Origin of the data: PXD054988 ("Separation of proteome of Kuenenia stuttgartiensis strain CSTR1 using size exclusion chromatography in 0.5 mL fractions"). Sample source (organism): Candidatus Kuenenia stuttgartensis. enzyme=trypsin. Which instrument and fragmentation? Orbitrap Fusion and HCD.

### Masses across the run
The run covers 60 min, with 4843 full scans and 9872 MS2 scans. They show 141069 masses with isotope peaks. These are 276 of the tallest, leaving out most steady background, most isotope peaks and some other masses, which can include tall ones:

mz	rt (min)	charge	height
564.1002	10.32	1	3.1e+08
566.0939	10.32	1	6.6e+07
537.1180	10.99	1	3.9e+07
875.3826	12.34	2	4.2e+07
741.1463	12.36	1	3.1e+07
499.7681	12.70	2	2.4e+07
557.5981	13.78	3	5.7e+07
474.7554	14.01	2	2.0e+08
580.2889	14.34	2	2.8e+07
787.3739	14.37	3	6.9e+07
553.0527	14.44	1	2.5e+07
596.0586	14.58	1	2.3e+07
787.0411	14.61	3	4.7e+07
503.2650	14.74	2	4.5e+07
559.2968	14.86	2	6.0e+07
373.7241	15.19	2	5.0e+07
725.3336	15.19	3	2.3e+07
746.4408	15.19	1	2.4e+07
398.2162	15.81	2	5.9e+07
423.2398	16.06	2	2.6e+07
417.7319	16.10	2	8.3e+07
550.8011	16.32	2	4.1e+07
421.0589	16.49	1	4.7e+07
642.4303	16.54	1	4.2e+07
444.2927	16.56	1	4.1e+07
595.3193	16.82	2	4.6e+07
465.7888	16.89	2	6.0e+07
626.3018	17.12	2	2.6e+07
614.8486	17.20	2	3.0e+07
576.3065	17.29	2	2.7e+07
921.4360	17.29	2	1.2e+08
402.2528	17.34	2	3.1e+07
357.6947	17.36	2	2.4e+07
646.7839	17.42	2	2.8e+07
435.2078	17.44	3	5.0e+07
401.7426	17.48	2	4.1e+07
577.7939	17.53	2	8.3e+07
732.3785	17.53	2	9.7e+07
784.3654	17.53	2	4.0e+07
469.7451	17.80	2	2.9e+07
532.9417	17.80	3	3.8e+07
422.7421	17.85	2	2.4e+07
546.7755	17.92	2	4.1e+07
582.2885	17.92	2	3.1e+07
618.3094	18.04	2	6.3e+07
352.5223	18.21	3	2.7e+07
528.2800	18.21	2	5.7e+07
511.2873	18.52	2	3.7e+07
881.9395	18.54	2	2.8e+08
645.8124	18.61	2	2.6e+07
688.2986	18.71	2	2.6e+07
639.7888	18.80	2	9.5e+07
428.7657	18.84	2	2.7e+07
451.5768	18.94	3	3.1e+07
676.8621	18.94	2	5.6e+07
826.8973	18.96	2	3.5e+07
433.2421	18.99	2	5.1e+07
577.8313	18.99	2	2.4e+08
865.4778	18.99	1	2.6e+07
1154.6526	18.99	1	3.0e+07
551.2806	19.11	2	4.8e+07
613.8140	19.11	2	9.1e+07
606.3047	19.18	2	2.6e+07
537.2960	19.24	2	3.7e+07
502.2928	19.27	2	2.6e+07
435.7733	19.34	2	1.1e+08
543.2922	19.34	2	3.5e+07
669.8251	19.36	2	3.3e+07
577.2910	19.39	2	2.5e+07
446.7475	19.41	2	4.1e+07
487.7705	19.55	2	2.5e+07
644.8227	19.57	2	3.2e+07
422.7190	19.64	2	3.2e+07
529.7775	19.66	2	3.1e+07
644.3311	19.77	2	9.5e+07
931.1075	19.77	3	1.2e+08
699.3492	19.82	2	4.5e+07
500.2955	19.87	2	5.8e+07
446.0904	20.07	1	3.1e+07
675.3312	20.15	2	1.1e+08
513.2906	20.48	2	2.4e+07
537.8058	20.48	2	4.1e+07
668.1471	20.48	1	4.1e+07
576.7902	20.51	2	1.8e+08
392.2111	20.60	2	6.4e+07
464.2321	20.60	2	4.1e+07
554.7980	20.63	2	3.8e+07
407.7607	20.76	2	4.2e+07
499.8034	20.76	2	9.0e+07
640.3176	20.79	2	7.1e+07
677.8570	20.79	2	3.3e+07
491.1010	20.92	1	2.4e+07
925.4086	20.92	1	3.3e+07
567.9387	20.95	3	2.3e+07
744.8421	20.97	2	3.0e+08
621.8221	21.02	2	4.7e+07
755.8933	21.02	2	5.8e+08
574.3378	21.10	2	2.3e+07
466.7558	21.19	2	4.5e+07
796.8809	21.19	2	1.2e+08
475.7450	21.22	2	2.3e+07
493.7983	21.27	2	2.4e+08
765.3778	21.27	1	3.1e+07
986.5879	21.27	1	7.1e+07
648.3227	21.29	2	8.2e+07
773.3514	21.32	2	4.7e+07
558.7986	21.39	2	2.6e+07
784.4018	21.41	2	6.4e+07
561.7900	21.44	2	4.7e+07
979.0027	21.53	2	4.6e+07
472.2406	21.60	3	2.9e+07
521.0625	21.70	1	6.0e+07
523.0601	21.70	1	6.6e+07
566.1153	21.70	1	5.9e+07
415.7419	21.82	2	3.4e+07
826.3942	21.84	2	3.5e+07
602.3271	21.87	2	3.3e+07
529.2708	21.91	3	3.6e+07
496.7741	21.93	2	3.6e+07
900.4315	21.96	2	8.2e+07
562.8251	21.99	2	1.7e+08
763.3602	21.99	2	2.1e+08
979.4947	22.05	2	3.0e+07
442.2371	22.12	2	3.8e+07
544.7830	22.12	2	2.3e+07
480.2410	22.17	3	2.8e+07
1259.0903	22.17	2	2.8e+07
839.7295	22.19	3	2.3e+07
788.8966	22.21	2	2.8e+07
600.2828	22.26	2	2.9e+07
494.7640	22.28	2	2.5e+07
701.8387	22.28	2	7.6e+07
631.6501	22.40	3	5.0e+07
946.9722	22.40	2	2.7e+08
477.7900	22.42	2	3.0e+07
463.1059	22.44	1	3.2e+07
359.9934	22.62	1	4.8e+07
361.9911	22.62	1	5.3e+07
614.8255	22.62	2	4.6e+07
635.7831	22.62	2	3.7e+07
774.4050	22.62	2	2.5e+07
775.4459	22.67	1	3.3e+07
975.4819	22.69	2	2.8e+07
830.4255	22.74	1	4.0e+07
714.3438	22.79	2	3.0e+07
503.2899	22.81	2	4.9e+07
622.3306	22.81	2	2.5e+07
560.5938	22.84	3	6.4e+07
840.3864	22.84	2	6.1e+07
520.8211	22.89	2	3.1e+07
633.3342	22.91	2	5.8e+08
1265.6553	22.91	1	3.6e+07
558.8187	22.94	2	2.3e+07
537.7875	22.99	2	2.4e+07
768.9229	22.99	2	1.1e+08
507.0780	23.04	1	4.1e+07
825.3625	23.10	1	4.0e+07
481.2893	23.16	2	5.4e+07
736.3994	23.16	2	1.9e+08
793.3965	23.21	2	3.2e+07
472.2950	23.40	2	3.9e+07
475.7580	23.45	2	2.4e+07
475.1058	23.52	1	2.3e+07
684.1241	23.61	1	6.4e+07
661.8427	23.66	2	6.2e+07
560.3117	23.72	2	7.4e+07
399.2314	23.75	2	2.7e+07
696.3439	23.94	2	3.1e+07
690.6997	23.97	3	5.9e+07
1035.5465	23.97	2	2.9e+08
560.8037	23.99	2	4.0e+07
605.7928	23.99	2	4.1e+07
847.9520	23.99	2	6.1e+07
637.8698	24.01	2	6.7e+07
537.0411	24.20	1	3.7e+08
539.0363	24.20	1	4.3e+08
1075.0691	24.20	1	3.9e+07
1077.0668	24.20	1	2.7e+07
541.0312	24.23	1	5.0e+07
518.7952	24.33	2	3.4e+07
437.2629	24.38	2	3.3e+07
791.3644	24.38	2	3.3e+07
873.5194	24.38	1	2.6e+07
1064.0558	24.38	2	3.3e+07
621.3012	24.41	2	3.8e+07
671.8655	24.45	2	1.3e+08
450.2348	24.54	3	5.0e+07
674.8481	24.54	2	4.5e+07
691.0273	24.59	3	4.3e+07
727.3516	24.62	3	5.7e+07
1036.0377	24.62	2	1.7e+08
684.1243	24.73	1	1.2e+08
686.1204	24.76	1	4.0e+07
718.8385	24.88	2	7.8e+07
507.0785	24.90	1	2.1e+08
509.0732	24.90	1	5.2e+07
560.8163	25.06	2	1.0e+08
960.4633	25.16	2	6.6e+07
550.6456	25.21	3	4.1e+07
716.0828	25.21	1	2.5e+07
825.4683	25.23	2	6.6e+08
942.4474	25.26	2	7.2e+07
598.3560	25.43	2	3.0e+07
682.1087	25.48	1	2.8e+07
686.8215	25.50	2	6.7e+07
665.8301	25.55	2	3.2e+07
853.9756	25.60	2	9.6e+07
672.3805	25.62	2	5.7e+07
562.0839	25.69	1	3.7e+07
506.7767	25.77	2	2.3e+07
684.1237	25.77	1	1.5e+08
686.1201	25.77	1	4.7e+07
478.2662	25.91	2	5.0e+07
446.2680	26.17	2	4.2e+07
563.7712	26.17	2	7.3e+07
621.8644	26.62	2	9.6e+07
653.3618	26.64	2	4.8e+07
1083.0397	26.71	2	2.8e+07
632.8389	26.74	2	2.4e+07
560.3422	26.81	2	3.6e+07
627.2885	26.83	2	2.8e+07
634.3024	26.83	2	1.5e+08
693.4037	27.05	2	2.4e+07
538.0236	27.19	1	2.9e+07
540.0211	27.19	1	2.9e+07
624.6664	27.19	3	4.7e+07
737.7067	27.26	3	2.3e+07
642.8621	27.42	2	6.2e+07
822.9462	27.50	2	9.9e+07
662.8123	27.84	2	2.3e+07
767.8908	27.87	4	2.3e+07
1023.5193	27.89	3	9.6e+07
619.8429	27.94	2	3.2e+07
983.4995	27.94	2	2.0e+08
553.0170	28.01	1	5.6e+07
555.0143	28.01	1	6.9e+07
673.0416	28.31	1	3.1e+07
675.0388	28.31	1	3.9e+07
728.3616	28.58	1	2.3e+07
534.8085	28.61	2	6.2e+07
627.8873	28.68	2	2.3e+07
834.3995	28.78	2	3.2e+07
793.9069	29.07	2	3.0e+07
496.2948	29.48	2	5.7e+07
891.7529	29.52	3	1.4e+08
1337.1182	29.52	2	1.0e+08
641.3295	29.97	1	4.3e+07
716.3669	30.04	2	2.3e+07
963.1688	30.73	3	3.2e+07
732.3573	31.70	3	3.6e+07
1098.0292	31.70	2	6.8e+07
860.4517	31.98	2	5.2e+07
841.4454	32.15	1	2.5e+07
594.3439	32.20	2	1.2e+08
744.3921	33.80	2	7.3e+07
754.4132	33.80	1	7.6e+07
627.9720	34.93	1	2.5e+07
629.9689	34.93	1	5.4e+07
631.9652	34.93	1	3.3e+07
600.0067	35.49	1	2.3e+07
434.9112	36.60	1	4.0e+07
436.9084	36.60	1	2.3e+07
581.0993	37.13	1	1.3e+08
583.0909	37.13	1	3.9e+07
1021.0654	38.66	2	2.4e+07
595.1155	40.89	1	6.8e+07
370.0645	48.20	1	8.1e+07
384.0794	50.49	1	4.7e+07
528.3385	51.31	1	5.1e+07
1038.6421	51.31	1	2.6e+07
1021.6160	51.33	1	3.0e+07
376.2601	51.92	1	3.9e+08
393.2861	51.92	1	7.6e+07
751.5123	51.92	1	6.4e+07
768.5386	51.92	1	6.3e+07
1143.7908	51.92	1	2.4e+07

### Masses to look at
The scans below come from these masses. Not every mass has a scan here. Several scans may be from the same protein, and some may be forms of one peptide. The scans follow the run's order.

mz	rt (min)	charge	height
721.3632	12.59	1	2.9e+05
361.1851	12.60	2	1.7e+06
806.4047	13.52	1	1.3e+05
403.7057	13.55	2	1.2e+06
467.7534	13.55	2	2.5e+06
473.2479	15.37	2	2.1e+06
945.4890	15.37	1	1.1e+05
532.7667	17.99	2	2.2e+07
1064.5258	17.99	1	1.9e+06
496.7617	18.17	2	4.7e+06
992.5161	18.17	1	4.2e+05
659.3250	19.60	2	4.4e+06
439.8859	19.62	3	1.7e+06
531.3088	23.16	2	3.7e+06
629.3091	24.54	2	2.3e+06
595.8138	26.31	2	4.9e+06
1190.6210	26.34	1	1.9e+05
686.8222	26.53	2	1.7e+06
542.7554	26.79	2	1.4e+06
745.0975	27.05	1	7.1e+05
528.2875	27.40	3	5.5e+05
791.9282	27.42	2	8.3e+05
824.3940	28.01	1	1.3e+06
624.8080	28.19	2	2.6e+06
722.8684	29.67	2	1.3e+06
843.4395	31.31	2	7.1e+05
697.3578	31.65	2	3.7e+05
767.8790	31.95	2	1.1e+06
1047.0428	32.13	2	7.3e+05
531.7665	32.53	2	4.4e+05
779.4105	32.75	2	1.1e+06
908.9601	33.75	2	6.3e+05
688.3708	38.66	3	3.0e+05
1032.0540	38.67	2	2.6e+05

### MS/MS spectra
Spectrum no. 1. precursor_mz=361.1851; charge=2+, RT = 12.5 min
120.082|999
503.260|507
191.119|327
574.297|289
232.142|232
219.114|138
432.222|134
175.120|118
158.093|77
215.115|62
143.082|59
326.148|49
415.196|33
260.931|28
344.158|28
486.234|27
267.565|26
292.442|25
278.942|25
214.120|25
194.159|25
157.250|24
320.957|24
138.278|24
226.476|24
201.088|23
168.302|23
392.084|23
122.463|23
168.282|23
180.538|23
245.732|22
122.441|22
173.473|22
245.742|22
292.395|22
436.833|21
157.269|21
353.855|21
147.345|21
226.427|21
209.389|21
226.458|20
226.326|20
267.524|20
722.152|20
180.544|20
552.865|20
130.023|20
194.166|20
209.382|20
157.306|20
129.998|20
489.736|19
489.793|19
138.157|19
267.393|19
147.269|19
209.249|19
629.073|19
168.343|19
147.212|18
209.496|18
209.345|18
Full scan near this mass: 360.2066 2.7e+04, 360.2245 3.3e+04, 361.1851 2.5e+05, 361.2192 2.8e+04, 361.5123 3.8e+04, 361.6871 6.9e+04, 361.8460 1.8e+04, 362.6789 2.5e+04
Sequences that fit:
#1 FAAAEGR | confident, 99%
Protein: Putative hydroxylamine oxidoreductase hao (hao, Q1Q5N7, Kuenenia stuttgartiensis)
Labelled peaks: y1 = 175.120; y2 = 232.142; y4 = 432.222; y5 = 503.260; y6 = 574.297; b2 = 219.114; y1-NH3 = 158.093; y2-NH3 = 215.115; y3-NH3 = 344.158; y4-NH3 = 415.196; y5-NH3 = 486.234; a2 = 191.119; internal AA = 143.082; internal AE = 201.088; internal AAA = 214.120; imm(F) = 120.082

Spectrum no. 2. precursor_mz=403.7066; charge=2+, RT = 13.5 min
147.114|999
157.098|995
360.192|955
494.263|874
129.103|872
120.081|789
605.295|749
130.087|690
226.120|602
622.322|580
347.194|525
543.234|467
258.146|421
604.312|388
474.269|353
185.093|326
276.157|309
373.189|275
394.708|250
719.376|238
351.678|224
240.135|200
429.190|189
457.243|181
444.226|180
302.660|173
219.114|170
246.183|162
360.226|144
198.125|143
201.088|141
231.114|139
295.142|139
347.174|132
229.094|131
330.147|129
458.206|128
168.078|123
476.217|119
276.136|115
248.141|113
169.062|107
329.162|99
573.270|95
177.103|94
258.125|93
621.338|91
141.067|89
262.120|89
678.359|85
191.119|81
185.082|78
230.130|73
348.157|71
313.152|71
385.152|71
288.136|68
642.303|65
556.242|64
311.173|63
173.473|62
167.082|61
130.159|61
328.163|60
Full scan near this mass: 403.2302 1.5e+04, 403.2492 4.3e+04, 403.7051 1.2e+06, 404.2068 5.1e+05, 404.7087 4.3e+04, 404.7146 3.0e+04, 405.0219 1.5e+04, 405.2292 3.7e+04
Sequences that fit:
#1 SPQFAEK | confident, 99%
Protein: Putative hydroxylamine oxidoreductase hao (hao, Q1Q5N7, Kuenenia stuttgartiensis)
Labelled peaks: y1 = 147.114; y2 = 276.157; y3 = 347.194; y4 = 494.263; y5 = 622.322; y6 = 719.376; y6++ = 360.192; b2 = 185.093; b3 = 313.152; y1-H2O = 129.103; y1-NH3 = 130.087; y2-H2O = 258.146; y5-H2O = 604.312; y5-NH3 = 605.295; y5-H2O++ = 302.660; y6-NH3++ = 351.678; b2-H2O = 167.082; b3-H2O = 295.142; a2 = 157.098; internal FA-CO = 191.119; internal PQ-CO = 198.125; internal AE = 201.088; internal FA = 219.114; internal PQ = 226.120; internal QF-CO = 248.141; internal QF = 276.136; internal FAE-H2O = 330.147; internal QFA = 347.174; internal FAE = 348.157; internal PQF = 373.189; internal PQFA = 444.226; internal QFAE = 476.217; internal PQFAE = 573.270; imm(F) = 120.081
Likely interfering peptide: QGFNNVK, charge 2, m/z 403.71; its peaks: y2 = 246.183; y3 = 360.226; y4 = 474.269; y5 = 621.338; y6 = 678.359

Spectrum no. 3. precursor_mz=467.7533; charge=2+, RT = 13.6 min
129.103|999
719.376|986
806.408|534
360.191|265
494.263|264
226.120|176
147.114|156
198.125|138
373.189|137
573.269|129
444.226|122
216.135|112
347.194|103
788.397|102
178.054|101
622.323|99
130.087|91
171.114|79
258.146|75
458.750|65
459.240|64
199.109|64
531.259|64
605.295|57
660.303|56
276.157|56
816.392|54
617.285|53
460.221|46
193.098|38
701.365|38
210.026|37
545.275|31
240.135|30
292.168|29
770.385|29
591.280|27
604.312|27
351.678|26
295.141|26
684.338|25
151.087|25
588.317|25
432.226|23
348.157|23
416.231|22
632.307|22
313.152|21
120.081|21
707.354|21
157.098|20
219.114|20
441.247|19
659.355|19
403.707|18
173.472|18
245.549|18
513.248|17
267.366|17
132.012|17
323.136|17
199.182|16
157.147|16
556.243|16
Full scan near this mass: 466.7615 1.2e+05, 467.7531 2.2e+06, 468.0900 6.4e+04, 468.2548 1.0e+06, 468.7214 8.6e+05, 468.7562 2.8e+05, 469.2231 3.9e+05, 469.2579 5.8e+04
Compared with scan 2, this peptide measures about 128.09 Da heavier. The peaks in common include that scan's y1, y2, y3, y4, y5, y6 and y6++. Moved by the same mass: that scan's b3 to 441.247 (b4 here).
Sequences that fit:
#1 KSPQFAEK | confident, 99%
Protein: Putative hydroxylamine oxidoreductase hao (hao, Q1Q5N7, Kuenenia stuttgartiensis)
Labelled peaks: y1 = 147.114; y2 = 276.157; y3 = 347.194; y4 = 494.263; y5 = 622.323; y6 = 719.376; y6++ = 360.191; y7 = 806.408; y7++ = 403.707; b2 = 216.135; b4 = 441.247; b5 = 588.317; b6 = 659.355; b7 = 788.397; y1-H2O = 129.103; y1-NH3 = 130.087; y2-H2O = 258.146; y5-H2O = 604.312; y5-NH3 = 605.295; y6-H2O = 701.365; y6-NH3++ = 351.678; b2-H2O = 198.125; b2-NH3 = 199.109; b7-H2O = 770.385; prec-H2O++ = 458.750; prec-NH3++ = 459.240; internal FA = 219.114; internal PQ = 226.120; internal SPQ-H2O = 295.141; internal SPQ = 313.152; internal FAE = 348.157; internal PQF = 373.189; internal PQFA = 444.226; internal SPQF = 460.221; internal PQFAE = 573.269; imm(F) = 120.081

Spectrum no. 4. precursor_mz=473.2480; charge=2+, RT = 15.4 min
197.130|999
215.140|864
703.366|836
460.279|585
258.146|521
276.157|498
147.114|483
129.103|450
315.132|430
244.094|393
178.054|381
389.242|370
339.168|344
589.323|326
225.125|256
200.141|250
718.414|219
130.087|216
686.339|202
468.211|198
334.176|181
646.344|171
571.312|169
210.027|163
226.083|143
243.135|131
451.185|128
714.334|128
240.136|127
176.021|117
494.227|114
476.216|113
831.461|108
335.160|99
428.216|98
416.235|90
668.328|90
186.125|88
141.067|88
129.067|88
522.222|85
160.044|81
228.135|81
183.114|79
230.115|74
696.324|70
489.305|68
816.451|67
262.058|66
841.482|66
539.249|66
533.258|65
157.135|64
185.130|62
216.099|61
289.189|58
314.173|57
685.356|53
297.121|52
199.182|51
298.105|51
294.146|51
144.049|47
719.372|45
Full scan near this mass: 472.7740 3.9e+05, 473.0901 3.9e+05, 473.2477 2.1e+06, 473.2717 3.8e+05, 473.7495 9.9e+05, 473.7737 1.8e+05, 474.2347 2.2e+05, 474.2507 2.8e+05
Sequences that fit:
#1 ELNEAIEK | confident, 99%
Protein: Putative membrane protein (KsCSTR_41540, Q1PXM7, Kuenenia stuttgartiensis)
Labelled peaks: y1 = 147.114; y2 = 276.157; y3 = 389.242; y4 = 460.279; y5 = 589.323; y6 = 703.366; y7 = 816.451; b2 = 243.135; y1-H2O = 129.103; y1-NH3 = 130.087; y2-H2O = 258.146; y5-H2O = 571.312; y6-H2O = 685.356; y6-NH3 = 686.339; b2-H2O = 225.125; b3-H2O = 339.168; b4-H2O = 468.211; b5-H2O = 539.249; a2 = 215.140; internal AI-CO = 157.135; internal AI = 185.130; internal LN-CO = 200.141; internal NE-CO = 216.099; internal NE-H2O = 226.083; internal LN = 228.135; internal NE = 244.094; internal NEA-H2O = 297.121; internal EAI = 314.173; internal NEA = 315.132; internal LNEA = 428.216

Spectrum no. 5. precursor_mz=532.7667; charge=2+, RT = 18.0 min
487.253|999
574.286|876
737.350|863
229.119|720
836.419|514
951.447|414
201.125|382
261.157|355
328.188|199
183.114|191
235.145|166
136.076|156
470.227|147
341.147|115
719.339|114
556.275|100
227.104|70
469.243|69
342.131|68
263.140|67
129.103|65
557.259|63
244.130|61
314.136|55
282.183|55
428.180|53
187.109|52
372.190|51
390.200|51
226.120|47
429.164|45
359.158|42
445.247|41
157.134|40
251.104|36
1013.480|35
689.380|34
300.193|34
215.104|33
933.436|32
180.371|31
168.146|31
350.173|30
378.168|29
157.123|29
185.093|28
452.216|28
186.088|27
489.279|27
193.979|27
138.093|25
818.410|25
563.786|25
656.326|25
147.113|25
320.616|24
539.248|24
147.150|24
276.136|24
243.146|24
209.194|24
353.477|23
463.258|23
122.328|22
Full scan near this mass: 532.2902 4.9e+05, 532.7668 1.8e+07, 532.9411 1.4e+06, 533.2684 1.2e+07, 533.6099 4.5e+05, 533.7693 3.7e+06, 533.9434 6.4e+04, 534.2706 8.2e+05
Sequences that fit:
#1 LDVYSPENK | confident, 99%
Protein: Putative hydroxylamine oxidoreductase hao (hao, Q1Q5N7, Kuenenia stuttgartiensis)
Labelled peaks: y1 = 147.113; y2 = 261.157; y3 = 390.200; y4 = 487.253; y4++ = 244.130; y5 = 574.286; y6 = 737.350; y7 = 836.419; y8 = 951.447; b2 = 229.119; b3 = 328.188; y1-H2O = 129.103; y2-H2O = 243.146; y3-H2O = 372.190; y4-H2O = 469.243; y4-NH3 = 470.227; y5-H2O = 556.275; y5-NH3 = 557.259; y6-H2O = 719.339; y7-H2O = 818.410; y8-H2O = 933.436; a2 = 201.125; a3 = 300.193; internal SP = 185.093; internal DV-CO = 187.109; internal DV = 215.104; internal PE = 227.104; internal VY-CO = 235.145; internal YS = 251.104; internal VY = 263.140; internal SPE = 314.136; internal PEN = 341.147; internal VYS = 350.173; internal DVY = 378.168; internal SPEN = 428.180; imm(Y) = 136.076

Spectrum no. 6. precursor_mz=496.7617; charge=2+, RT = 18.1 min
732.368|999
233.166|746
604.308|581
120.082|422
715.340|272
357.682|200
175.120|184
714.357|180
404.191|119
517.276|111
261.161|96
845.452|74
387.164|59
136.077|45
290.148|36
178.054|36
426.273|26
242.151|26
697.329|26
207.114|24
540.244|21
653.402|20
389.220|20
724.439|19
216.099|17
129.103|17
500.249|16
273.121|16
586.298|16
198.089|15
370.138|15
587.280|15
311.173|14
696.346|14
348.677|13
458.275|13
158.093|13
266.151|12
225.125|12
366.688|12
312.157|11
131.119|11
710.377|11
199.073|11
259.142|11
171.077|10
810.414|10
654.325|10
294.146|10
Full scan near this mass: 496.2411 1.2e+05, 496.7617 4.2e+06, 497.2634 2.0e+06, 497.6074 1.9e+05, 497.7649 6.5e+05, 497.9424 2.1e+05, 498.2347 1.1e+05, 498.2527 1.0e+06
Sequences that fit:
#1 FIQSLNDR | confident, 99%
Protein: Putative membrane protein (KsCSTR_41540, Q1PXM7, Kuenenia stuttgartiensis)
Labelled peaks: y1 = 175.120; y2 = 290.148; y3 = 404.191; y4 = 517.276; y4++ = 259.142; y5 = 604.308; y6 = 732.368; y6++ = 366.688; y7 = 845.452; b2 = 261.161; b3 = 389.220; y1-NH3 = 158.093; y2-NH3 = 273.121; y3-NH3 = 387.164; y4-NH3 = 500.249; y5-H2O = 586.298; y5-NH3 = 587.280; y5-NH3++ = 294.146; y6-H2O = 714.357; y6-NH3 = 715.340; y6-H2O++ = 357.682; a2 = 233.166; internal QS-H2O = 198.089; internal QS = 216.099; internal IQ = 242.151; imm(F) = 120.082

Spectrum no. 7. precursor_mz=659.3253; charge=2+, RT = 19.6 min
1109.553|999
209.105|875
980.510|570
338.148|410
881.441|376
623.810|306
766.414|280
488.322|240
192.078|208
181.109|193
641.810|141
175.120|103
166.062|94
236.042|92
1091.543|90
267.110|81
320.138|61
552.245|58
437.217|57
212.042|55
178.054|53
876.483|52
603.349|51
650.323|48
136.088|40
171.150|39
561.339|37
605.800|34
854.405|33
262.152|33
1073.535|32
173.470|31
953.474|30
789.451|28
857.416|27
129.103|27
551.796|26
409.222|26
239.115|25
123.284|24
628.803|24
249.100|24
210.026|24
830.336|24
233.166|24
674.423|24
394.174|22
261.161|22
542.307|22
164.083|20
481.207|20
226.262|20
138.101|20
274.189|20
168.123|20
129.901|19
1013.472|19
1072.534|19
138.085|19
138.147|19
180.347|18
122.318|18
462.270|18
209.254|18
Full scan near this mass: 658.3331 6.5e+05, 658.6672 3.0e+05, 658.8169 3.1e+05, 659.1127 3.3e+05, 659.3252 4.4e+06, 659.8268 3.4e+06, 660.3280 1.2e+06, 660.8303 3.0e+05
Sequences that fit:
#1 AHEVDYDTLVR | confident, 99%
Protein: Putative membrane protein (KsCSTR_41540, Q1PXM7, Kuenenia stuttgartiensis)
Labelled peaks: y1 = 175.120; y2 = 274.189; y4 = 488.322; y5 = 603.349; y6 = 766.414; y7 = 881.441; y8 = 980.510; y9 = 1109.553; y10++ = 623.810; b2 = 209.105; b3 = 338.148; b4 = 437.217; b5 = 552.245; b7 = 830.336; y9-H2O = 1091.543; b3-H2O = 320.138; a2 = 181.109; a4 = 409.222; prec-H2O++ = 650.323; internal HE-CO = 239.115; internal HE-H2O = 249.100; internal HE = 267.110; internal HEVD = 481.207

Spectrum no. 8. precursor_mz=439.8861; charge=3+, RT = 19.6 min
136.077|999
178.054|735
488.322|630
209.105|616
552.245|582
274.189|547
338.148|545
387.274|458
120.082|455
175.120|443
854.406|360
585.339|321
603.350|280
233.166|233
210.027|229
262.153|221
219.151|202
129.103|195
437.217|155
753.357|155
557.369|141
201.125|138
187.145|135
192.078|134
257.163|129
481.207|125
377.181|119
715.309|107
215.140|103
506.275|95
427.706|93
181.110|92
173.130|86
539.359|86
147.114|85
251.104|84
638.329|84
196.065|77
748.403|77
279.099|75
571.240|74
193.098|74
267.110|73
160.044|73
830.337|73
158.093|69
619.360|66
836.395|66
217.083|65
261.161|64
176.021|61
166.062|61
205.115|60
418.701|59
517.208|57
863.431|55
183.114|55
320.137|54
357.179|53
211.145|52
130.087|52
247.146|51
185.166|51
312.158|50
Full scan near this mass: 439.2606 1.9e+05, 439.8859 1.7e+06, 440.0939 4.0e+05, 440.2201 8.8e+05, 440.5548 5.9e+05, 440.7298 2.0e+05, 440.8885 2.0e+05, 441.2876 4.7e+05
Same neutral mass as scan 7, at another charge and at about the same time. Recurring here: scan 7's b3, b4, b5, b7, y1, y2, y4 and y5.
Sequences that fit:
#1 AHEVDYDTLVR | confident, 99%
Protein: Putative membrane protein (KsCSTR_41540, Q1PXM7, Kuenenia stuttgartiensis)
Labelled peaks: y1 = 175.120; y2 = 274.189; y3 = 387.274; y4 = 488.322; y5 = 603.350; b2 = 209.105; b3 = 338.148; b4 = 437.217; b5 = 552.245; b6 = 715.309; b7 = 830.337; y1-NH3 = 158.093; y2-NH3 = 257.163; y5-H2O = 585.339; y6-H2O = 748.403; y7-H2O = 863.431; b3-H2O = 320.137; a2 = 181.110; internal TL-CO = 187.145; internal TL = 215.140; internal DT = 217.083; internal DY-CO = 251.104; internal HE = 267.110; internal DY = 279.099; internal HEVD = 481.207; imm(Y) = 136.077

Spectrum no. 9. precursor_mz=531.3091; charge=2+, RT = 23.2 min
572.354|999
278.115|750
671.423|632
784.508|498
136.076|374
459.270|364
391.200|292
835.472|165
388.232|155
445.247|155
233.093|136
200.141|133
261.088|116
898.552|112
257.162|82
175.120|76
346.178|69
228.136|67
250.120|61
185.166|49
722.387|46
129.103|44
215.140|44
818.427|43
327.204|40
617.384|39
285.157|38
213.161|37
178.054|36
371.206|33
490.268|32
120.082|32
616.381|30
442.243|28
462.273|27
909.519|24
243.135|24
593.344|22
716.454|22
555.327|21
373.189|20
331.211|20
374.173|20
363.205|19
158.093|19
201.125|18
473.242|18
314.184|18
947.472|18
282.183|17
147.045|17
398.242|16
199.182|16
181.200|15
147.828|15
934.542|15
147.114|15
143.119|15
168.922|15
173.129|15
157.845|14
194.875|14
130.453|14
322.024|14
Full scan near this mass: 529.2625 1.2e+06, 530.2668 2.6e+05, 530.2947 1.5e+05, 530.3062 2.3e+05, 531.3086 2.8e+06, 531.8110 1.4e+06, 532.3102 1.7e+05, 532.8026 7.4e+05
Sequences that fit:
#1 YNLVIAGGVR | confident, 99%
Protein: Putative membrane protein (KsCSTR_41540, Q1PXM7, Kuenenia stuttgartiensis)
Labelled peaks: y1 = 175.120; y3 = 331.211; y4 = 388.232; y5 = 459.270; y6 = 572.354; y7 = 671.423; y8 = 784.508; y9 = 898.552; b2 = 278.115; b3 = 391.200; b4 = 490.268; y1-NH3 = 158.093; y2-NH3 = 257.162; y3-NH3 = 314.184; y4-NH3 = 371.206; y5-NH3 = 442.243; y6-NH3 = 555.327; b2-NH3 = 261.088; b3-H2O = 373.189; b3-NH3 = 374.173; b4-NH3 = 473.242; a2 = 250.120; a3 = 363.205; a4 = 462.273; internal LV-CO = 185.166; internal NL-CO = 200.141; internal LV = 213.161; internal NL = 228.136; internal AGGV = 285.157; internal NLV = 327.204; imm(Y) = 136.076

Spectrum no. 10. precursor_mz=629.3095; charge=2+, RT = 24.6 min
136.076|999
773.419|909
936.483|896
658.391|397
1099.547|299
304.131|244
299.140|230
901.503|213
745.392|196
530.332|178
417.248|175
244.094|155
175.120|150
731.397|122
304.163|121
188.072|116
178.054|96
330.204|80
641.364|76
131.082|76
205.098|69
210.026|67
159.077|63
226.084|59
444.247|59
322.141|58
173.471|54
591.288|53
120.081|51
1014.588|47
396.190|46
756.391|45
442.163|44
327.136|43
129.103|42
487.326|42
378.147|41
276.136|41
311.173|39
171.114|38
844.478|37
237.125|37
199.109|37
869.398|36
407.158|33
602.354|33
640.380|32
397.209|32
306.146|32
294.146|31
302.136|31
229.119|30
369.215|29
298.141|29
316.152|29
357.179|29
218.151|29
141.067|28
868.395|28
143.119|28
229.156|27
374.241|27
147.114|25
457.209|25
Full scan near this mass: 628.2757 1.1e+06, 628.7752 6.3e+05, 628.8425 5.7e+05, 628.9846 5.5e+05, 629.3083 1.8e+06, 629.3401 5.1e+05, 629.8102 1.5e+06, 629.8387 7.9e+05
Sequences that fit:
#1 GTYYDQLLER | confident, 99%
Protein: Putative hydroxylamine oxidoreductase hao (hao, Q1Q5N7, Kuenenia stuttgartiensis)
Labelled peaks: y1 = 175.120; y2 = 304.163; y3 = 417.248; y4 = 530.332; y5 = 658.391; y6 = 773.419; y7 = 936.483; y8 = 1099.547; b2 = 159.077; b3 = 322.141; y5-H2O = 640.380; y5-NH3 = 641.364; y6-NH3 = 756.391; b2-H2O = 141.067; b3-H2O = 304.131; a2 = 131.082; a3 = 294.146; internal DQ = 244.094; internal YY-CO = 299.140; internal YY = 327.136; internal DQL = 357.179; internal YDQ = 407.158; internal YYD = 442.163; imm(Y) = 136.076

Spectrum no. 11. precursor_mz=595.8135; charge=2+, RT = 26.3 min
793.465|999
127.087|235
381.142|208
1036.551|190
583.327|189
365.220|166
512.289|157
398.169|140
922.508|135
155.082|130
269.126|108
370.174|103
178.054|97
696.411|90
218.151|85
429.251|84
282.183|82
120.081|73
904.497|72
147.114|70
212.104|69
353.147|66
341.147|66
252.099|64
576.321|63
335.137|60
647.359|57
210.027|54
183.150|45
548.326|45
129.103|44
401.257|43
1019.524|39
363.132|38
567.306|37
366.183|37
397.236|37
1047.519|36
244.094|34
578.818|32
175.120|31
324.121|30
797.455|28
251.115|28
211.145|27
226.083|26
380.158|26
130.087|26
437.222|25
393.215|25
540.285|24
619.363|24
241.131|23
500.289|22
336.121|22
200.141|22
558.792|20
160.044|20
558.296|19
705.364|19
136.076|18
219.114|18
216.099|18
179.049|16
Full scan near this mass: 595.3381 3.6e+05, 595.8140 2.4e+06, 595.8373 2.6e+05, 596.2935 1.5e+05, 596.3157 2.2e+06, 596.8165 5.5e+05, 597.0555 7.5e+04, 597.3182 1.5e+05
Sequences that fit:
#1 GPNEPIAFFAK | confident, 99%
Protein: Putative membrane protein (KsCSTR_41540, Q1PXM7, Kuenenia stuttgartiensis)
Labelled peaks: y1 = 147.114; y2 = 218.151; y3 = 365.220; y4 = 512.289; y5 = 583.327; y6 = 696.411; y7 = 793.465; y7++ = 397.236; y8 = 922.508; y9 = 1036.551; y10++ = 567.306; b2 = 155.082; b3 = 269.126; b4 = 398.169; y1-H2O = 129.103; y1-NH3 = 130.087; y2-H2O = 200.141; y8-H2O = 904.497; y9-NH3 = 1019.524; y10-H2O++ = 558.296; y10-NH3++ = 558.792; b3-H2O = 251.115; b3-NH3 = 252.099; b4-H2O = 380.158; b4-NH3 = 381.142; a2 = 127.087; a3 = 241.131; a4 = 370.174; internal PI-CO = 183.150; internal PI = 211.145; internal PN = 212.104; internal NE-CO = 216.099; internal AF = 219.114; internal NE-H2O = 226.083; internal NE = 244.094; internal PIA = 282.183; internal PNE = 341.147; internal AFF = 366.183; internal PIAF = 429.251; internal AFFA = 437.222; internal PIAFF = 576.321; internal PIAFFA = 647.359; imm(F) = 120.081

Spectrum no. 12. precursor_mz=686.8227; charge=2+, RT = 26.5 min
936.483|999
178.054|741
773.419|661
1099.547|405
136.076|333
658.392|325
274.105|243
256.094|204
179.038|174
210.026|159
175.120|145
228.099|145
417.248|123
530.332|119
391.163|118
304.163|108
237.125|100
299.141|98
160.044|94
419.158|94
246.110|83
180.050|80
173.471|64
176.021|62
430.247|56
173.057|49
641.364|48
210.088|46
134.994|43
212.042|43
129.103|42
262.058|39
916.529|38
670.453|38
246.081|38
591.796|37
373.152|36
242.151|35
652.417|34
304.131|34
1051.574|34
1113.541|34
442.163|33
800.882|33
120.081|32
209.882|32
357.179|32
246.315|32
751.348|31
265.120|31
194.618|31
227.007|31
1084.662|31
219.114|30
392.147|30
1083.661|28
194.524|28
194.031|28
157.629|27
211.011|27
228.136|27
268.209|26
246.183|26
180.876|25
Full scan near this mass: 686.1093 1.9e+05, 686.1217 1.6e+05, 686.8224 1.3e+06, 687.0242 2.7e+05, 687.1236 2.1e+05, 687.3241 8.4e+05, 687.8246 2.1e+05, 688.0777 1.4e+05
Compared with scan 10, the neutral mass is about 115.03 Da heavier. Recurring here: that scan's y1, y2, y3, y4, y5, y6, y7 and y8. Shifted by that mass: that scan's b2 to 274.105 (b3 here).
Sequences that fit:
#1 DGTYYDQLLER | confident, 99%
Protein: Putative hydroxylamine oxidoreductase hao (hao, Q1Q5N7, Kuenenia stuttgartiensis)
Labelled peaks: y1 = 175.120; y2 = 304.163; y3 = 417.248; y4 = 530.332; y5 = 658.392; y6 = 773.419; y7 = 936.483; y8 = 1099.547; b2 = 173.057; b3 = 274.105; y5-NH3 = 641.364; y9-H2O++ = 591.796; b3-H2O = 256.094; b4-H2O = 419.158; a3 = 246.110; internal TY-CO = 237.125; internal QL = 242.151; internal TY = 265.120; internal DQL = 357.179; internal YYD = 442.163; imm(Y) = 136.076

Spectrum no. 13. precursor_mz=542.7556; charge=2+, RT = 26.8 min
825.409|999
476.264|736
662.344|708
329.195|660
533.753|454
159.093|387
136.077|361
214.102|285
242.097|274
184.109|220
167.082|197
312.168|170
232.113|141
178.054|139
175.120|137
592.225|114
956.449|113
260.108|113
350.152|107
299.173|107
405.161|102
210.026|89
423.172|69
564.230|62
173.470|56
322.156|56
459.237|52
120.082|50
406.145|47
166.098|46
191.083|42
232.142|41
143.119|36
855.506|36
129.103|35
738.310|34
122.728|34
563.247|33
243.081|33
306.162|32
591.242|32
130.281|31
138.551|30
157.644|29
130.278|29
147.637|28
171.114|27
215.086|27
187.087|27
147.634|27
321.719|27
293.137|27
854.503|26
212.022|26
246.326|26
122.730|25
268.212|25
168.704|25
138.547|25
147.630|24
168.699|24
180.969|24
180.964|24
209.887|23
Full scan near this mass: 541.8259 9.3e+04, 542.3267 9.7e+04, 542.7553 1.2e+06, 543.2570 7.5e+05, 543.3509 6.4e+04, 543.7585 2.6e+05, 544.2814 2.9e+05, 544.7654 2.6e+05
Sequences that fit:
#1 QMYWFPGR | confident, 99%
Protein: Putative hydroxylamine oxidoreductase hao (hao, Q1Q5N7, Kuenenia stuttgartiensis)
Labelled peaks: y1 = 175.120; y2 = 232.142; y3 = 329.195; y4 = 476.264; y5 = 662.344; y6 = 825.409; y7 = 956.449; b2 = 260.108; b3 = 423.172; y3-NH3 = 312.168; y4-NH3 = 459.237; b2-H2O = 242.097; b2-NH3 = 243.081; b3-H2O = 405.161; b3-NH3 = 406.145; b4-H2O = 591.242; b4-NH3 = 592.225; b5-H2O = 738.310; a2 = 232.113; prec-H2O++ = 533.753; internal YW-CO = 322.156; internal YW = 350.152; imm(F) = 120.082; imm(Y) = 136.077; imm(W) = 159.093

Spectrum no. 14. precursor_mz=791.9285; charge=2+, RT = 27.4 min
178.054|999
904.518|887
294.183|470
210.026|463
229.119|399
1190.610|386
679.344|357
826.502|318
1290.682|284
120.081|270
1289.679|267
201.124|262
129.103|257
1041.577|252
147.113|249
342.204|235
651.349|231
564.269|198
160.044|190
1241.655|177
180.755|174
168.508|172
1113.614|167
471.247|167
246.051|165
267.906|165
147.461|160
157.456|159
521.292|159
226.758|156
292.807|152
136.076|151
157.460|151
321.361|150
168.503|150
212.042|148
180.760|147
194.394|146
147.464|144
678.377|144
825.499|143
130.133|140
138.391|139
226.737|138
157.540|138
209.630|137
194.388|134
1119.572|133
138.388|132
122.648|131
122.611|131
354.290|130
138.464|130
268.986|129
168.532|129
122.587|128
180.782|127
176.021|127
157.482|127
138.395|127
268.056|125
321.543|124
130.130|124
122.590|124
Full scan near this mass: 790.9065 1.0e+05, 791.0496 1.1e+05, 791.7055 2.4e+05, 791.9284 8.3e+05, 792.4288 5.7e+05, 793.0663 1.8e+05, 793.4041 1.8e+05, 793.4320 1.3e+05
Sequences that fit:
#1 DLIEAHPETLAVFK | confident, 99%
Protein: Putative membrane protein (KsCSTR_41540, Q1PXM7, Kuenenia stuttgartiensis)
Labelled peaks: y1 = 147.113; y2 = 294.183; y8 = 904.518; y9 = 1041.577; y9++ = 521.292; y11 = 1241.655; b2 = 229.119; b3 = 342.204; b4 = 471.247; b6 = 679.344; b10 = 1119.572; b11 = 1190.610; b12 = 1289.679; y1-H2O = 129.103; a2 = 201.124; a6 = 651.349; imm(F) = 120.081; b12 isotope = 1290.682

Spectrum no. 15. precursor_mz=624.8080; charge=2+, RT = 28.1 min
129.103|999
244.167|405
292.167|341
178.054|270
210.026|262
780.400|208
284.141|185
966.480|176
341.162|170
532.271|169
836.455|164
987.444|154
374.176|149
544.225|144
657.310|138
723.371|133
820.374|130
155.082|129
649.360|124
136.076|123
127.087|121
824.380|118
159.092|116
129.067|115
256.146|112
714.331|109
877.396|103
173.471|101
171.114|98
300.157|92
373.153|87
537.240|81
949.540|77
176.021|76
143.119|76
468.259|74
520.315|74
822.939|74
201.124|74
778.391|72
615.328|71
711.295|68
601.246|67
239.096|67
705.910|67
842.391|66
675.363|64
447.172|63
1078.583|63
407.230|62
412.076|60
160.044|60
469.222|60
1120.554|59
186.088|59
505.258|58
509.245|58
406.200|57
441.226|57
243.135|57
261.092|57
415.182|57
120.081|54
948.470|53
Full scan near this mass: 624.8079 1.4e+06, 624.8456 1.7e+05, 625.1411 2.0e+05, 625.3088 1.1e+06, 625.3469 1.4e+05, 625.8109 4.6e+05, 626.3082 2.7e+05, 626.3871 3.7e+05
Sequences that fit:
#1 GAGPWMELYKP | confident, 99%
Protein: Putative hydroxylamine oxidoreductase hao (hao, Q1Q5N7, Kuenenia stuttgartiensis)
Labelled peaks: y2 = 244.167; y3 = 407.230; y4 = 520.315; y5 = 649.360; y6 = 780.400; y7 = 966.480; y8++ = 532.271; y9 = 1120.554; b2 = 129.067; b3 = 186.088; b5 = 469.222; b8 = 842.391; y7-H2O = 948.470; b7-H2O = 711.295; b8-H2O = 824.380; b9-H2O = 987.444; a5 = 441.226; internal GPW = 341.162; internal MEL = 374.176; internal ELY = 406.200; internal PWM = 415.182; internal WME = 447.172; internal MELY = 537.240; internal PWME = 544.225; internal PWMEL = 657.310; internal PWMELY = 820.374; imm(Y) = 136.076; imm(W) = 159.092

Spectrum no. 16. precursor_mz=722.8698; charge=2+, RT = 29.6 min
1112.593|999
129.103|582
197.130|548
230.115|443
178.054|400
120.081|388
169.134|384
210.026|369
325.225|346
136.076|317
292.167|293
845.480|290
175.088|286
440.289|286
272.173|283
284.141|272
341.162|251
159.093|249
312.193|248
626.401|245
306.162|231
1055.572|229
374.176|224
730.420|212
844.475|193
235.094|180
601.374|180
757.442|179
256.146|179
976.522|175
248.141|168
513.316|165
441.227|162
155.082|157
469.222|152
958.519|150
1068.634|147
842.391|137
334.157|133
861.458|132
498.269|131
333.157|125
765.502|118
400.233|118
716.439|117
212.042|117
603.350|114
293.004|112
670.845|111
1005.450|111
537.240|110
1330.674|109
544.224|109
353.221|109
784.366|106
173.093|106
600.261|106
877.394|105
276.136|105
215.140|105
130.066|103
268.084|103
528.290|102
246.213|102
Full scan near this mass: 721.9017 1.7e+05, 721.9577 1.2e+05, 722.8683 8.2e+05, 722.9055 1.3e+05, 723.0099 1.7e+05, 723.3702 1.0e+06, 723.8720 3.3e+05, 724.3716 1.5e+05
Compared with scan 15, the neutral mass is about 196.12 Da heavier. Shared peaks include scan 15's b5 and b8. Shifted by that mass: that scan's y2 to 440.289 (y4 here), y3 to 603.350 (y5 here), y4 to 716.439 (y6 here), y5 to 845.480 (y7 here), y6 to 976.522 (y8 here).
Sequences that fit:
#1 GAGPWMELYKPVP | confident, 99%
Protein: Putative hydroxylamine oxidoreductase hao (hao, Q1Q5N7, Kuenenia stuttgartiensis)
Labelled peaks: y2 = 215.140; y3 = 312.193; y4 = 440.289; y5 = 603.350; y6 = 716.439; y7 = 845.480; y8 = 976.522; b5 = 469.222; b6 = 600.261; b8 = 842.391; b9 = 1005.450; y2-H2O = 197.130; y8-H2O = 958.519; a5 = 441.227; imm(Y) = 136.076; imm(W) = 159.093

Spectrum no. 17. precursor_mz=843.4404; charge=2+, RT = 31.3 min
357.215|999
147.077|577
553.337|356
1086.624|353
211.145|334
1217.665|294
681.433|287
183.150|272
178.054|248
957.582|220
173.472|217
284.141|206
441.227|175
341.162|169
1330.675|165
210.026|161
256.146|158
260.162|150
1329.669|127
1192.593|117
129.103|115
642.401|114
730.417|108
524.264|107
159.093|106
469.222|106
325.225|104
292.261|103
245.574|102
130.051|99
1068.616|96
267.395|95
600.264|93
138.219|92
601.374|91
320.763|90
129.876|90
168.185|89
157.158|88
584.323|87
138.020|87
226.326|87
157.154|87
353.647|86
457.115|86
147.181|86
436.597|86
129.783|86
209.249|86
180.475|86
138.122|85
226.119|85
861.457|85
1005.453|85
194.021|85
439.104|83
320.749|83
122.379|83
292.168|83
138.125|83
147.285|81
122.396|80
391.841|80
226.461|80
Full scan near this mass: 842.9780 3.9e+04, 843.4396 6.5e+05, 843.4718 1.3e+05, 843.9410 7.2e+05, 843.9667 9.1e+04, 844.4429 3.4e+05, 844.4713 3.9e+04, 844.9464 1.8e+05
Against scan 16, the neutral mass is about 241.14 Da heavier. Shared peaks include scan 16's b5, b6 and b9. Shifted by that mass: that scan's y3 to 553.337 (y5 here), y4 to 681.433 (y6 here), y6 to 957.582 (y8 here), y7 to 1086.624 (y9 here), y8 to 1217.665 (y10 here).
Sequences that fit:
#1 GAGPWMELYKPVPLQ | confident, 99%
Protein: Putative hydroxylamine oxidoreductase hao (hao, Q1Q5N7, Kuenenia stuttgartiensis)
Labelled peaks: y1 = 147.077; y2 = 260.162; y3 = 357.215; y5 = 553.337; y6 = 681.433; y8 = 957.582; y9 = 1086.624; y10 = 1217.665; b5 = 469.222; b6 = 600.264; b9 = 1005.453; b12 = 1329.669; y1-NH3 = 130.051; y9-H2O = 1068.616; a5 = 441.227; internal PL-CO = 183.150; internal PL = 211.145; internal AGP = 226.119; internal PW-CO = 256.146; internal PW = 284.141; internal YK = 292.168; internal KPV = 325.225; internal GPW = 341.162; imm(W) = 159.093; b12 isotope = 1330.675

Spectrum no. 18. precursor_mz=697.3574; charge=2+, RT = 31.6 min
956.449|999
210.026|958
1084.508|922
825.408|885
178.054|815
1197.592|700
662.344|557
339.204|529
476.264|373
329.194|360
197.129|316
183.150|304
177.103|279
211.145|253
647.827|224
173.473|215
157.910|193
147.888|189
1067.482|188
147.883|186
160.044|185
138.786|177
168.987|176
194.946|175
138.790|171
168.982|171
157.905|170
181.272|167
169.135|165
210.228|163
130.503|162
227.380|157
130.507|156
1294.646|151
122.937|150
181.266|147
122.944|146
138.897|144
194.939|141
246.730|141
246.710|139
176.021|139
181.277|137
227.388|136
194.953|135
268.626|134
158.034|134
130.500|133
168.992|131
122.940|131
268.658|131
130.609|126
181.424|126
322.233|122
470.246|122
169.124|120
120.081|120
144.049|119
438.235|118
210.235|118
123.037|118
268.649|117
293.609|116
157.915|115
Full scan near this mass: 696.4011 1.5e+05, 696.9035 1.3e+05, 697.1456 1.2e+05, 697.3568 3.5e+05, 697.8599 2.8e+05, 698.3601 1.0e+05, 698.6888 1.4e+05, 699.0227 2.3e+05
Compared with scan 13, the neutral mass is about 309.20 Da heavier. Shared peaks include that scan's y3, y4, y5, y6 and y7.
Sequences that fit:
#1 VPLQMYWFPGR | confident, 99%
Protein: Putative hydroxylamine oxidoreductase hao (hao, Q1Q5N7, Kuenenia stuttgartiensis)
Labelled peaks: y3 = 329.194; y4 = 476.264; y5 = 662.344; y6 = 825.408; y7 = 956.449; y8 = 1084.508; y9 = 1197.592; y10 = 1294.646; y10++ = 647.827; b2 = 197.129; y8-NH3 = 1067.482; a2 = 169.135; internal PLQ = 339.204; internal PLQM = 470.246; imm(F) = 120.081

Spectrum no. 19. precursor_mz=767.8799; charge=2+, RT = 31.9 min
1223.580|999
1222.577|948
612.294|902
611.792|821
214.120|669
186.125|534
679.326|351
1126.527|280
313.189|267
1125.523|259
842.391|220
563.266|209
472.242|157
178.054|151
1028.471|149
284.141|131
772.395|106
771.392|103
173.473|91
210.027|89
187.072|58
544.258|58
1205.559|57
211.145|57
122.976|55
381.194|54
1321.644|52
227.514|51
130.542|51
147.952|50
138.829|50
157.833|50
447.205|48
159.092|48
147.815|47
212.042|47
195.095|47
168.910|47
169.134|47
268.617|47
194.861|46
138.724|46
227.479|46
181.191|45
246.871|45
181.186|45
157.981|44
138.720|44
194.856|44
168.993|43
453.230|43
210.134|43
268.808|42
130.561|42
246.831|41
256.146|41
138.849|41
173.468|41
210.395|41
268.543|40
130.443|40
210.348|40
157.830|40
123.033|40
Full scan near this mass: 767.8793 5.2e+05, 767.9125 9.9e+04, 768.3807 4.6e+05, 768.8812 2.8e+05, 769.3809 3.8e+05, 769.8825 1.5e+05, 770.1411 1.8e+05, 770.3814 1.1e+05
Sequences that fit:
#1 NVVPPWYPEMFR | confident, 99%
Protein: Putative hydroxylamine oxidoreductase hao (hao, Q1Q5N7, Kuenenia stuttgartiensis)
Labelled peaks: y3 = 453.230; y5 = 679.326; y6 = 842.391; y7 = 1028.471; y8 = 1125.523; y8++ = 563.266; y9 = 1222.577; y9++ = 611.792; y10 = 1321.644; b2 = 214.120; b3 = 313.189; y9-NH3 = 1205.559; a2 = 186.125; internal PW-CO = 256.146; internal PW = 284.141; internal PPW = 381.194; internal PWY = 447.205; internal PPWY = 544.258; imm(W) = 159.092; y9++ isotope = 612.294; y8 isotope = 1126.527; y9 isotope = 1223.580

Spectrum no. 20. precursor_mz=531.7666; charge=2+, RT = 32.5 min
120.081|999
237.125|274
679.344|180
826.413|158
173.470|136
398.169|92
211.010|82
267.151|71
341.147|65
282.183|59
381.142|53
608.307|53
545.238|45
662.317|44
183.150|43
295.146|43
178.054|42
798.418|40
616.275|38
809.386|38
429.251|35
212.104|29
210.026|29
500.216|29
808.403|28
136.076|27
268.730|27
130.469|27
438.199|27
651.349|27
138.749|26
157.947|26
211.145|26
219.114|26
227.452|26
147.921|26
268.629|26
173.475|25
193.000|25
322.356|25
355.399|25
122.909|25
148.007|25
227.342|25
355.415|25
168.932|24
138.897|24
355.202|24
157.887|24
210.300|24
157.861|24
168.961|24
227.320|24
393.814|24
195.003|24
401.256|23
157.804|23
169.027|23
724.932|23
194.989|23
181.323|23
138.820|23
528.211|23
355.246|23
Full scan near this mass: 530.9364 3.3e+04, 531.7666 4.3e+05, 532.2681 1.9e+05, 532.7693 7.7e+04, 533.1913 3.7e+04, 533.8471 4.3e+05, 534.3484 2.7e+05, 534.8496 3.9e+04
Sequences that fit:
#1 GPNEPIAFFA | likely, 70%
#2 other | unlikely, 30%
Protein: Putative membrane protein (KsCSTR_41540, Q1PXM7, Kuenenia stuttgartiensis), if the peptide is right
Labelled peaks: y2 = 237.125; b4 = 398.169; b6 = 608.307; b7 = 679.344; b8 = 826.413; y2-H2O = 219.114; b4-NH3 = 381.142; b7-NH3 = 662.317; b8-H2O = 808.403; b8-NH3 = 809.386; a7 = 651.349; a8 = 798.418; internal PI-CO = 183.150; internal PI = 211.145; internal PN = 212.104; internal FF-CO = 267.151; internal PIA = 282.183; internal FF = 295.146; internal PNE = 341.147; internal PIAF = 429.251; internal PNEP = 438.199; imm(F) = 120.081

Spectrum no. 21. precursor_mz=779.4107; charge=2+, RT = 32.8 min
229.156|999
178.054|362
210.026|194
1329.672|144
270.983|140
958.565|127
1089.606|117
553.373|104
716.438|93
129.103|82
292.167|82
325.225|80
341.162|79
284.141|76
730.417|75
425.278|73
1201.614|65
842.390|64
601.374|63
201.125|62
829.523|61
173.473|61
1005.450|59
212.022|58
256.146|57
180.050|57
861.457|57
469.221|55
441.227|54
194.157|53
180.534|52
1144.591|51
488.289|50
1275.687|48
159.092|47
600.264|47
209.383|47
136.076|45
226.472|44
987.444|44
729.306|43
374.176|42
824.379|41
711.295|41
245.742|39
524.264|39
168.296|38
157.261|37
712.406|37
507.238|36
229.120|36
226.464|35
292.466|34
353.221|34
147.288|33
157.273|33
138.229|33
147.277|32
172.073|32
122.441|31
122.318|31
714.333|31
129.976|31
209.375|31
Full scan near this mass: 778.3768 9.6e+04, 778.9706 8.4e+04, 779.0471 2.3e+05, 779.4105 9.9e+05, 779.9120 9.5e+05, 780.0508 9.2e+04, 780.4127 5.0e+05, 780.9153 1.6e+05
Relative to scan 16, this peptide measures about 113.08 Da heavier. Recurring here: that scan's b5, b6, b8 and b9. Moved by the same mass: that scan's y3 to 425.278 (y4 here), y4 to 553.373 (y5 here), y5 to 716.438 (y6 here), y6 to 829.523 (y7 here), y7 to 958.565 (y8 here).
Sequences that fit:
#1 GAGPWMELYKPVPL | confident, 99%
Protein: Putative hydroxylamine oxidoreductase hao (hao, Q1Q5N7, Kuenenia stuttgartiensis)
Labelled peaks: y2 = 229.156; y4 = 425.278; y5 = 553.373; y6 = 716.438; y7 = 829.523; y8 = 958.565; y9 = 1089.606; y10 = 1275.687; b5 = 469.221; b6 = 600.264; b7 = 729.306; b8 = 842.390; b9 = 1005.450; b12 = 1329.672; b7-H2O = 711.295; b8-H2O = 824.379; b9-H2O = 987.444; a5 = 441.227; internal PW-CO = 256.146; internal PW = 284.141; internal YK = 292.167; internal KPV = 325.225; internal GPW = 341.162; internal MEL = 374.176; internal YKPV = 488.289; imm(Y) = 136.076; imm(W) = 159.092

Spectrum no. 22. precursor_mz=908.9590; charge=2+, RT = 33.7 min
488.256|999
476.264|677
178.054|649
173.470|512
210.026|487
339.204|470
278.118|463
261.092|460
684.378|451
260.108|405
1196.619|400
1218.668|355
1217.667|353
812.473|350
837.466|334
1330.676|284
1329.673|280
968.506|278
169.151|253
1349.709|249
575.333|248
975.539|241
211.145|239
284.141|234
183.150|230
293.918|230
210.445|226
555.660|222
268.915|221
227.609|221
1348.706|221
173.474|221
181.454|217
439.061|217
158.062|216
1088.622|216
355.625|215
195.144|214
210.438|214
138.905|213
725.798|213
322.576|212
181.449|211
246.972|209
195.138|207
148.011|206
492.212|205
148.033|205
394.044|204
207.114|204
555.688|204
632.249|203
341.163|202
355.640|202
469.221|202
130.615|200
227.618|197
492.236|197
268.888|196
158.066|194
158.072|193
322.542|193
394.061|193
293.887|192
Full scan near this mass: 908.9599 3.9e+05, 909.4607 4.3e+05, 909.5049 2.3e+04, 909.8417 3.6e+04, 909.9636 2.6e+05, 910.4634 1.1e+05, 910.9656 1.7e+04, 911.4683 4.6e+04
Against scan 17, the neutral mass is about 131.04 Da heavier. Shared peaks include scan 17's b5 and b12. Shifted by that mass: that scan's y1 to 278.118 (y2 here), y3 to 488.256 (y4 here), y5 to 684.378 (y6 here), y6 to 812.473 (y7 here), y8 to 1088.622 (y9 here).
Sequences that fit:
#1 GAGPWMELYKPVPLQM | confident, 99%
Protein: Putative hydroxylamine oxidoreductase hao (hao, Q1Q5N7, Kuenenia stuttgartiensis)
Labelled peaks: y2 = 278.118; y4 = 488.256; y6 = 684.378; y7 = 812.473; y8 = 975.539; y9 = 1088.622; y10 = 1217.667; y11 = 1348.706; b5 = 469.221; b12 = 1329.673; y2-H2O = 260.108; y2-NH3 = 261.092; internal PLQ = 339.204; internal GPW = 341.163; y10 isotope = 1218.668; b12 isotope = 1330.676; y11 isotope = 1349.709

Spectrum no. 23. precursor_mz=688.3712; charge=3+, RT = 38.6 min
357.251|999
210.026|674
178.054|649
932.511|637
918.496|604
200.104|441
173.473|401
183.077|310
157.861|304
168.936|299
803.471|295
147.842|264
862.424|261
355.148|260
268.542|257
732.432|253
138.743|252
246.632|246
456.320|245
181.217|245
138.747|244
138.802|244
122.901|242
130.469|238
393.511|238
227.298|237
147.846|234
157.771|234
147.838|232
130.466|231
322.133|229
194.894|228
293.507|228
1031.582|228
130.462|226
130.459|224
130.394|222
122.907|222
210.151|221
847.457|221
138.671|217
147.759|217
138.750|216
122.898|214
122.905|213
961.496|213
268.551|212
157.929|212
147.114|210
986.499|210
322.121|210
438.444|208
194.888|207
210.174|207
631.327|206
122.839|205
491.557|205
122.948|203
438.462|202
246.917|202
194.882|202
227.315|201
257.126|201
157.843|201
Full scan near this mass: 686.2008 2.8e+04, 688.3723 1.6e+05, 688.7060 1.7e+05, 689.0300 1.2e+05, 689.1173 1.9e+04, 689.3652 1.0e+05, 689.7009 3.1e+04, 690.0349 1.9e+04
Sequences that fit:
#1 AQGILDEIVALDAFEVPIK and a sodium ion in place of a proton (+21.982 Da), position not fixed by the fragments | probable, 90%
Protein: Putative hydroxylamine oxidoreductase hao (hao, Q1Q5N7, Kuenenia stuttgartiensis)
Labelled peaks: y1 = 147.114; y3 = 357.251; y4 = 456.320; y6 = 732.432; y7 = 803.471; y8 = 918.496; y9 = 1031.582; y15++ = 847.457; y17++ = 932.511; b2 = 200.104; b3 = 257.126; b8 = 862.424; b9 = 961.496; b2-NH3 = 183.077

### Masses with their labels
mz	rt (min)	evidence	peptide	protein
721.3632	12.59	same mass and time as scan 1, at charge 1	FAAAEGR	hao
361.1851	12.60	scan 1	FAAAEGR	hao
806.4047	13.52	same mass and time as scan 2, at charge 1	SPQFAEK	hao
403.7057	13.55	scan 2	SPQFAEK	hao
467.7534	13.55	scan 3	KSPQFAEK	hao
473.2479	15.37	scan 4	ELNEAIEK	Putative membrane protein (Q1PXM7)
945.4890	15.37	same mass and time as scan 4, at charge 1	ELNEAIEK	Putative membrane protein (Q1PXM7)
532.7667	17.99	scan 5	LDVYSPENK	hao
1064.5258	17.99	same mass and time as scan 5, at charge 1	LDVYSPENK	hao
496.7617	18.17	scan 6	FIQSLNDR	Putative membrane protein (Q1PXM7)
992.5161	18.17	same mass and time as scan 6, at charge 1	FIQSLNDR	Putative membrane protein (Q1PXM7)
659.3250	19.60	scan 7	AHEVDYDTLVR	Putative membrane protein (Q1PXM7)
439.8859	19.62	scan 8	AHEVDYDTLVR	Putative membrane protein (Q1PXM7)
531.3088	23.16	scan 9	YNLVIAGGVR	Putative membrane protein (Q1PXM7)
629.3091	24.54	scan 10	GTYYDQLLER	hao
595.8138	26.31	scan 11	GPNEPIAFFAK	Putative membrane protein (Q1PXM7)
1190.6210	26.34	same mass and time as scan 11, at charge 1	GPNEPIAFFAK	Putative membrane protein (Q1PXM7)
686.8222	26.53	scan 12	DGTYYDQLLER	hao
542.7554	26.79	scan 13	QMYWFPGR	hao
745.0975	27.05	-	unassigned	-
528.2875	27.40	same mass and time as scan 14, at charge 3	DLIEAHPETLAVFK	Putative membrane protein (Q1PXM7)
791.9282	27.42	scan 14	DLIEAHPETLAVFK	Putative membrane protein (Q1PXM7)
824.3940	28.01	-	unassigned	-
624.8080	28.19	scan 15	GAGPWMELYKP	hao
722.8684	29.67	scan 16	GAGPWMELYKPVP	hao
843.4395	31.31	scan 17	GAGPWMELYKPVPLQ	hao
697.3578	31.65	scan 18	VPLQMYWFPGR	hao
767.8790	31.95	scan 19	NVVPPWYPEMFR	hao
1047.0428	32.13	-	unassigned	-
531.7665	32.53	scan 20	GPNEPIAFFA (uncertain)	Putative membrane protein (Q1PXM7), if the peptide is right
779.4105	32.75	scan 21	GAGPWMELYKPVPL	hao
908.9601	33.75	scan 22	GAGPWMELYKPVPLQM	hao
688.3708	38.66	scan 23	AQGILDEIVALDAFEVPIK with a sodium ion in place of a proton (+21.982 Da) (unlocalised)	hao
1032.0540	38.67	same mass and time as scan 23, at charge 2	AQGILDEIVALDAFEVPIK plus a sodium ion in place of a proton (+21.982 Da), site not determined	hao

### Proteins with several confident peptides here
- Scans 1, 2, 3, 5, 10, 12, 13, 15, 16, 17, 18, 19, 21, 22 and 23: 15 peptides of Putative hydroxylamine oxidoreductase hao (hao, Q1Q5N7, Kuenenia stuttgartiensis). These scans cover residues 68-89, 95-105, 136-143, 208-219, 247-253, 363-371 and 411-429 of its 584 residues.
- Scans 4, 6, 7, 8, 9, 11 and 14: 6 peptides of Putative membrane protein (KsCSTR_41540, Q1PXM7, Kuenenia stuttgartiensis). These scans cover residues 11-24, 26-65 and 568-575 of its 580 residues. Scan 20 may belong here too.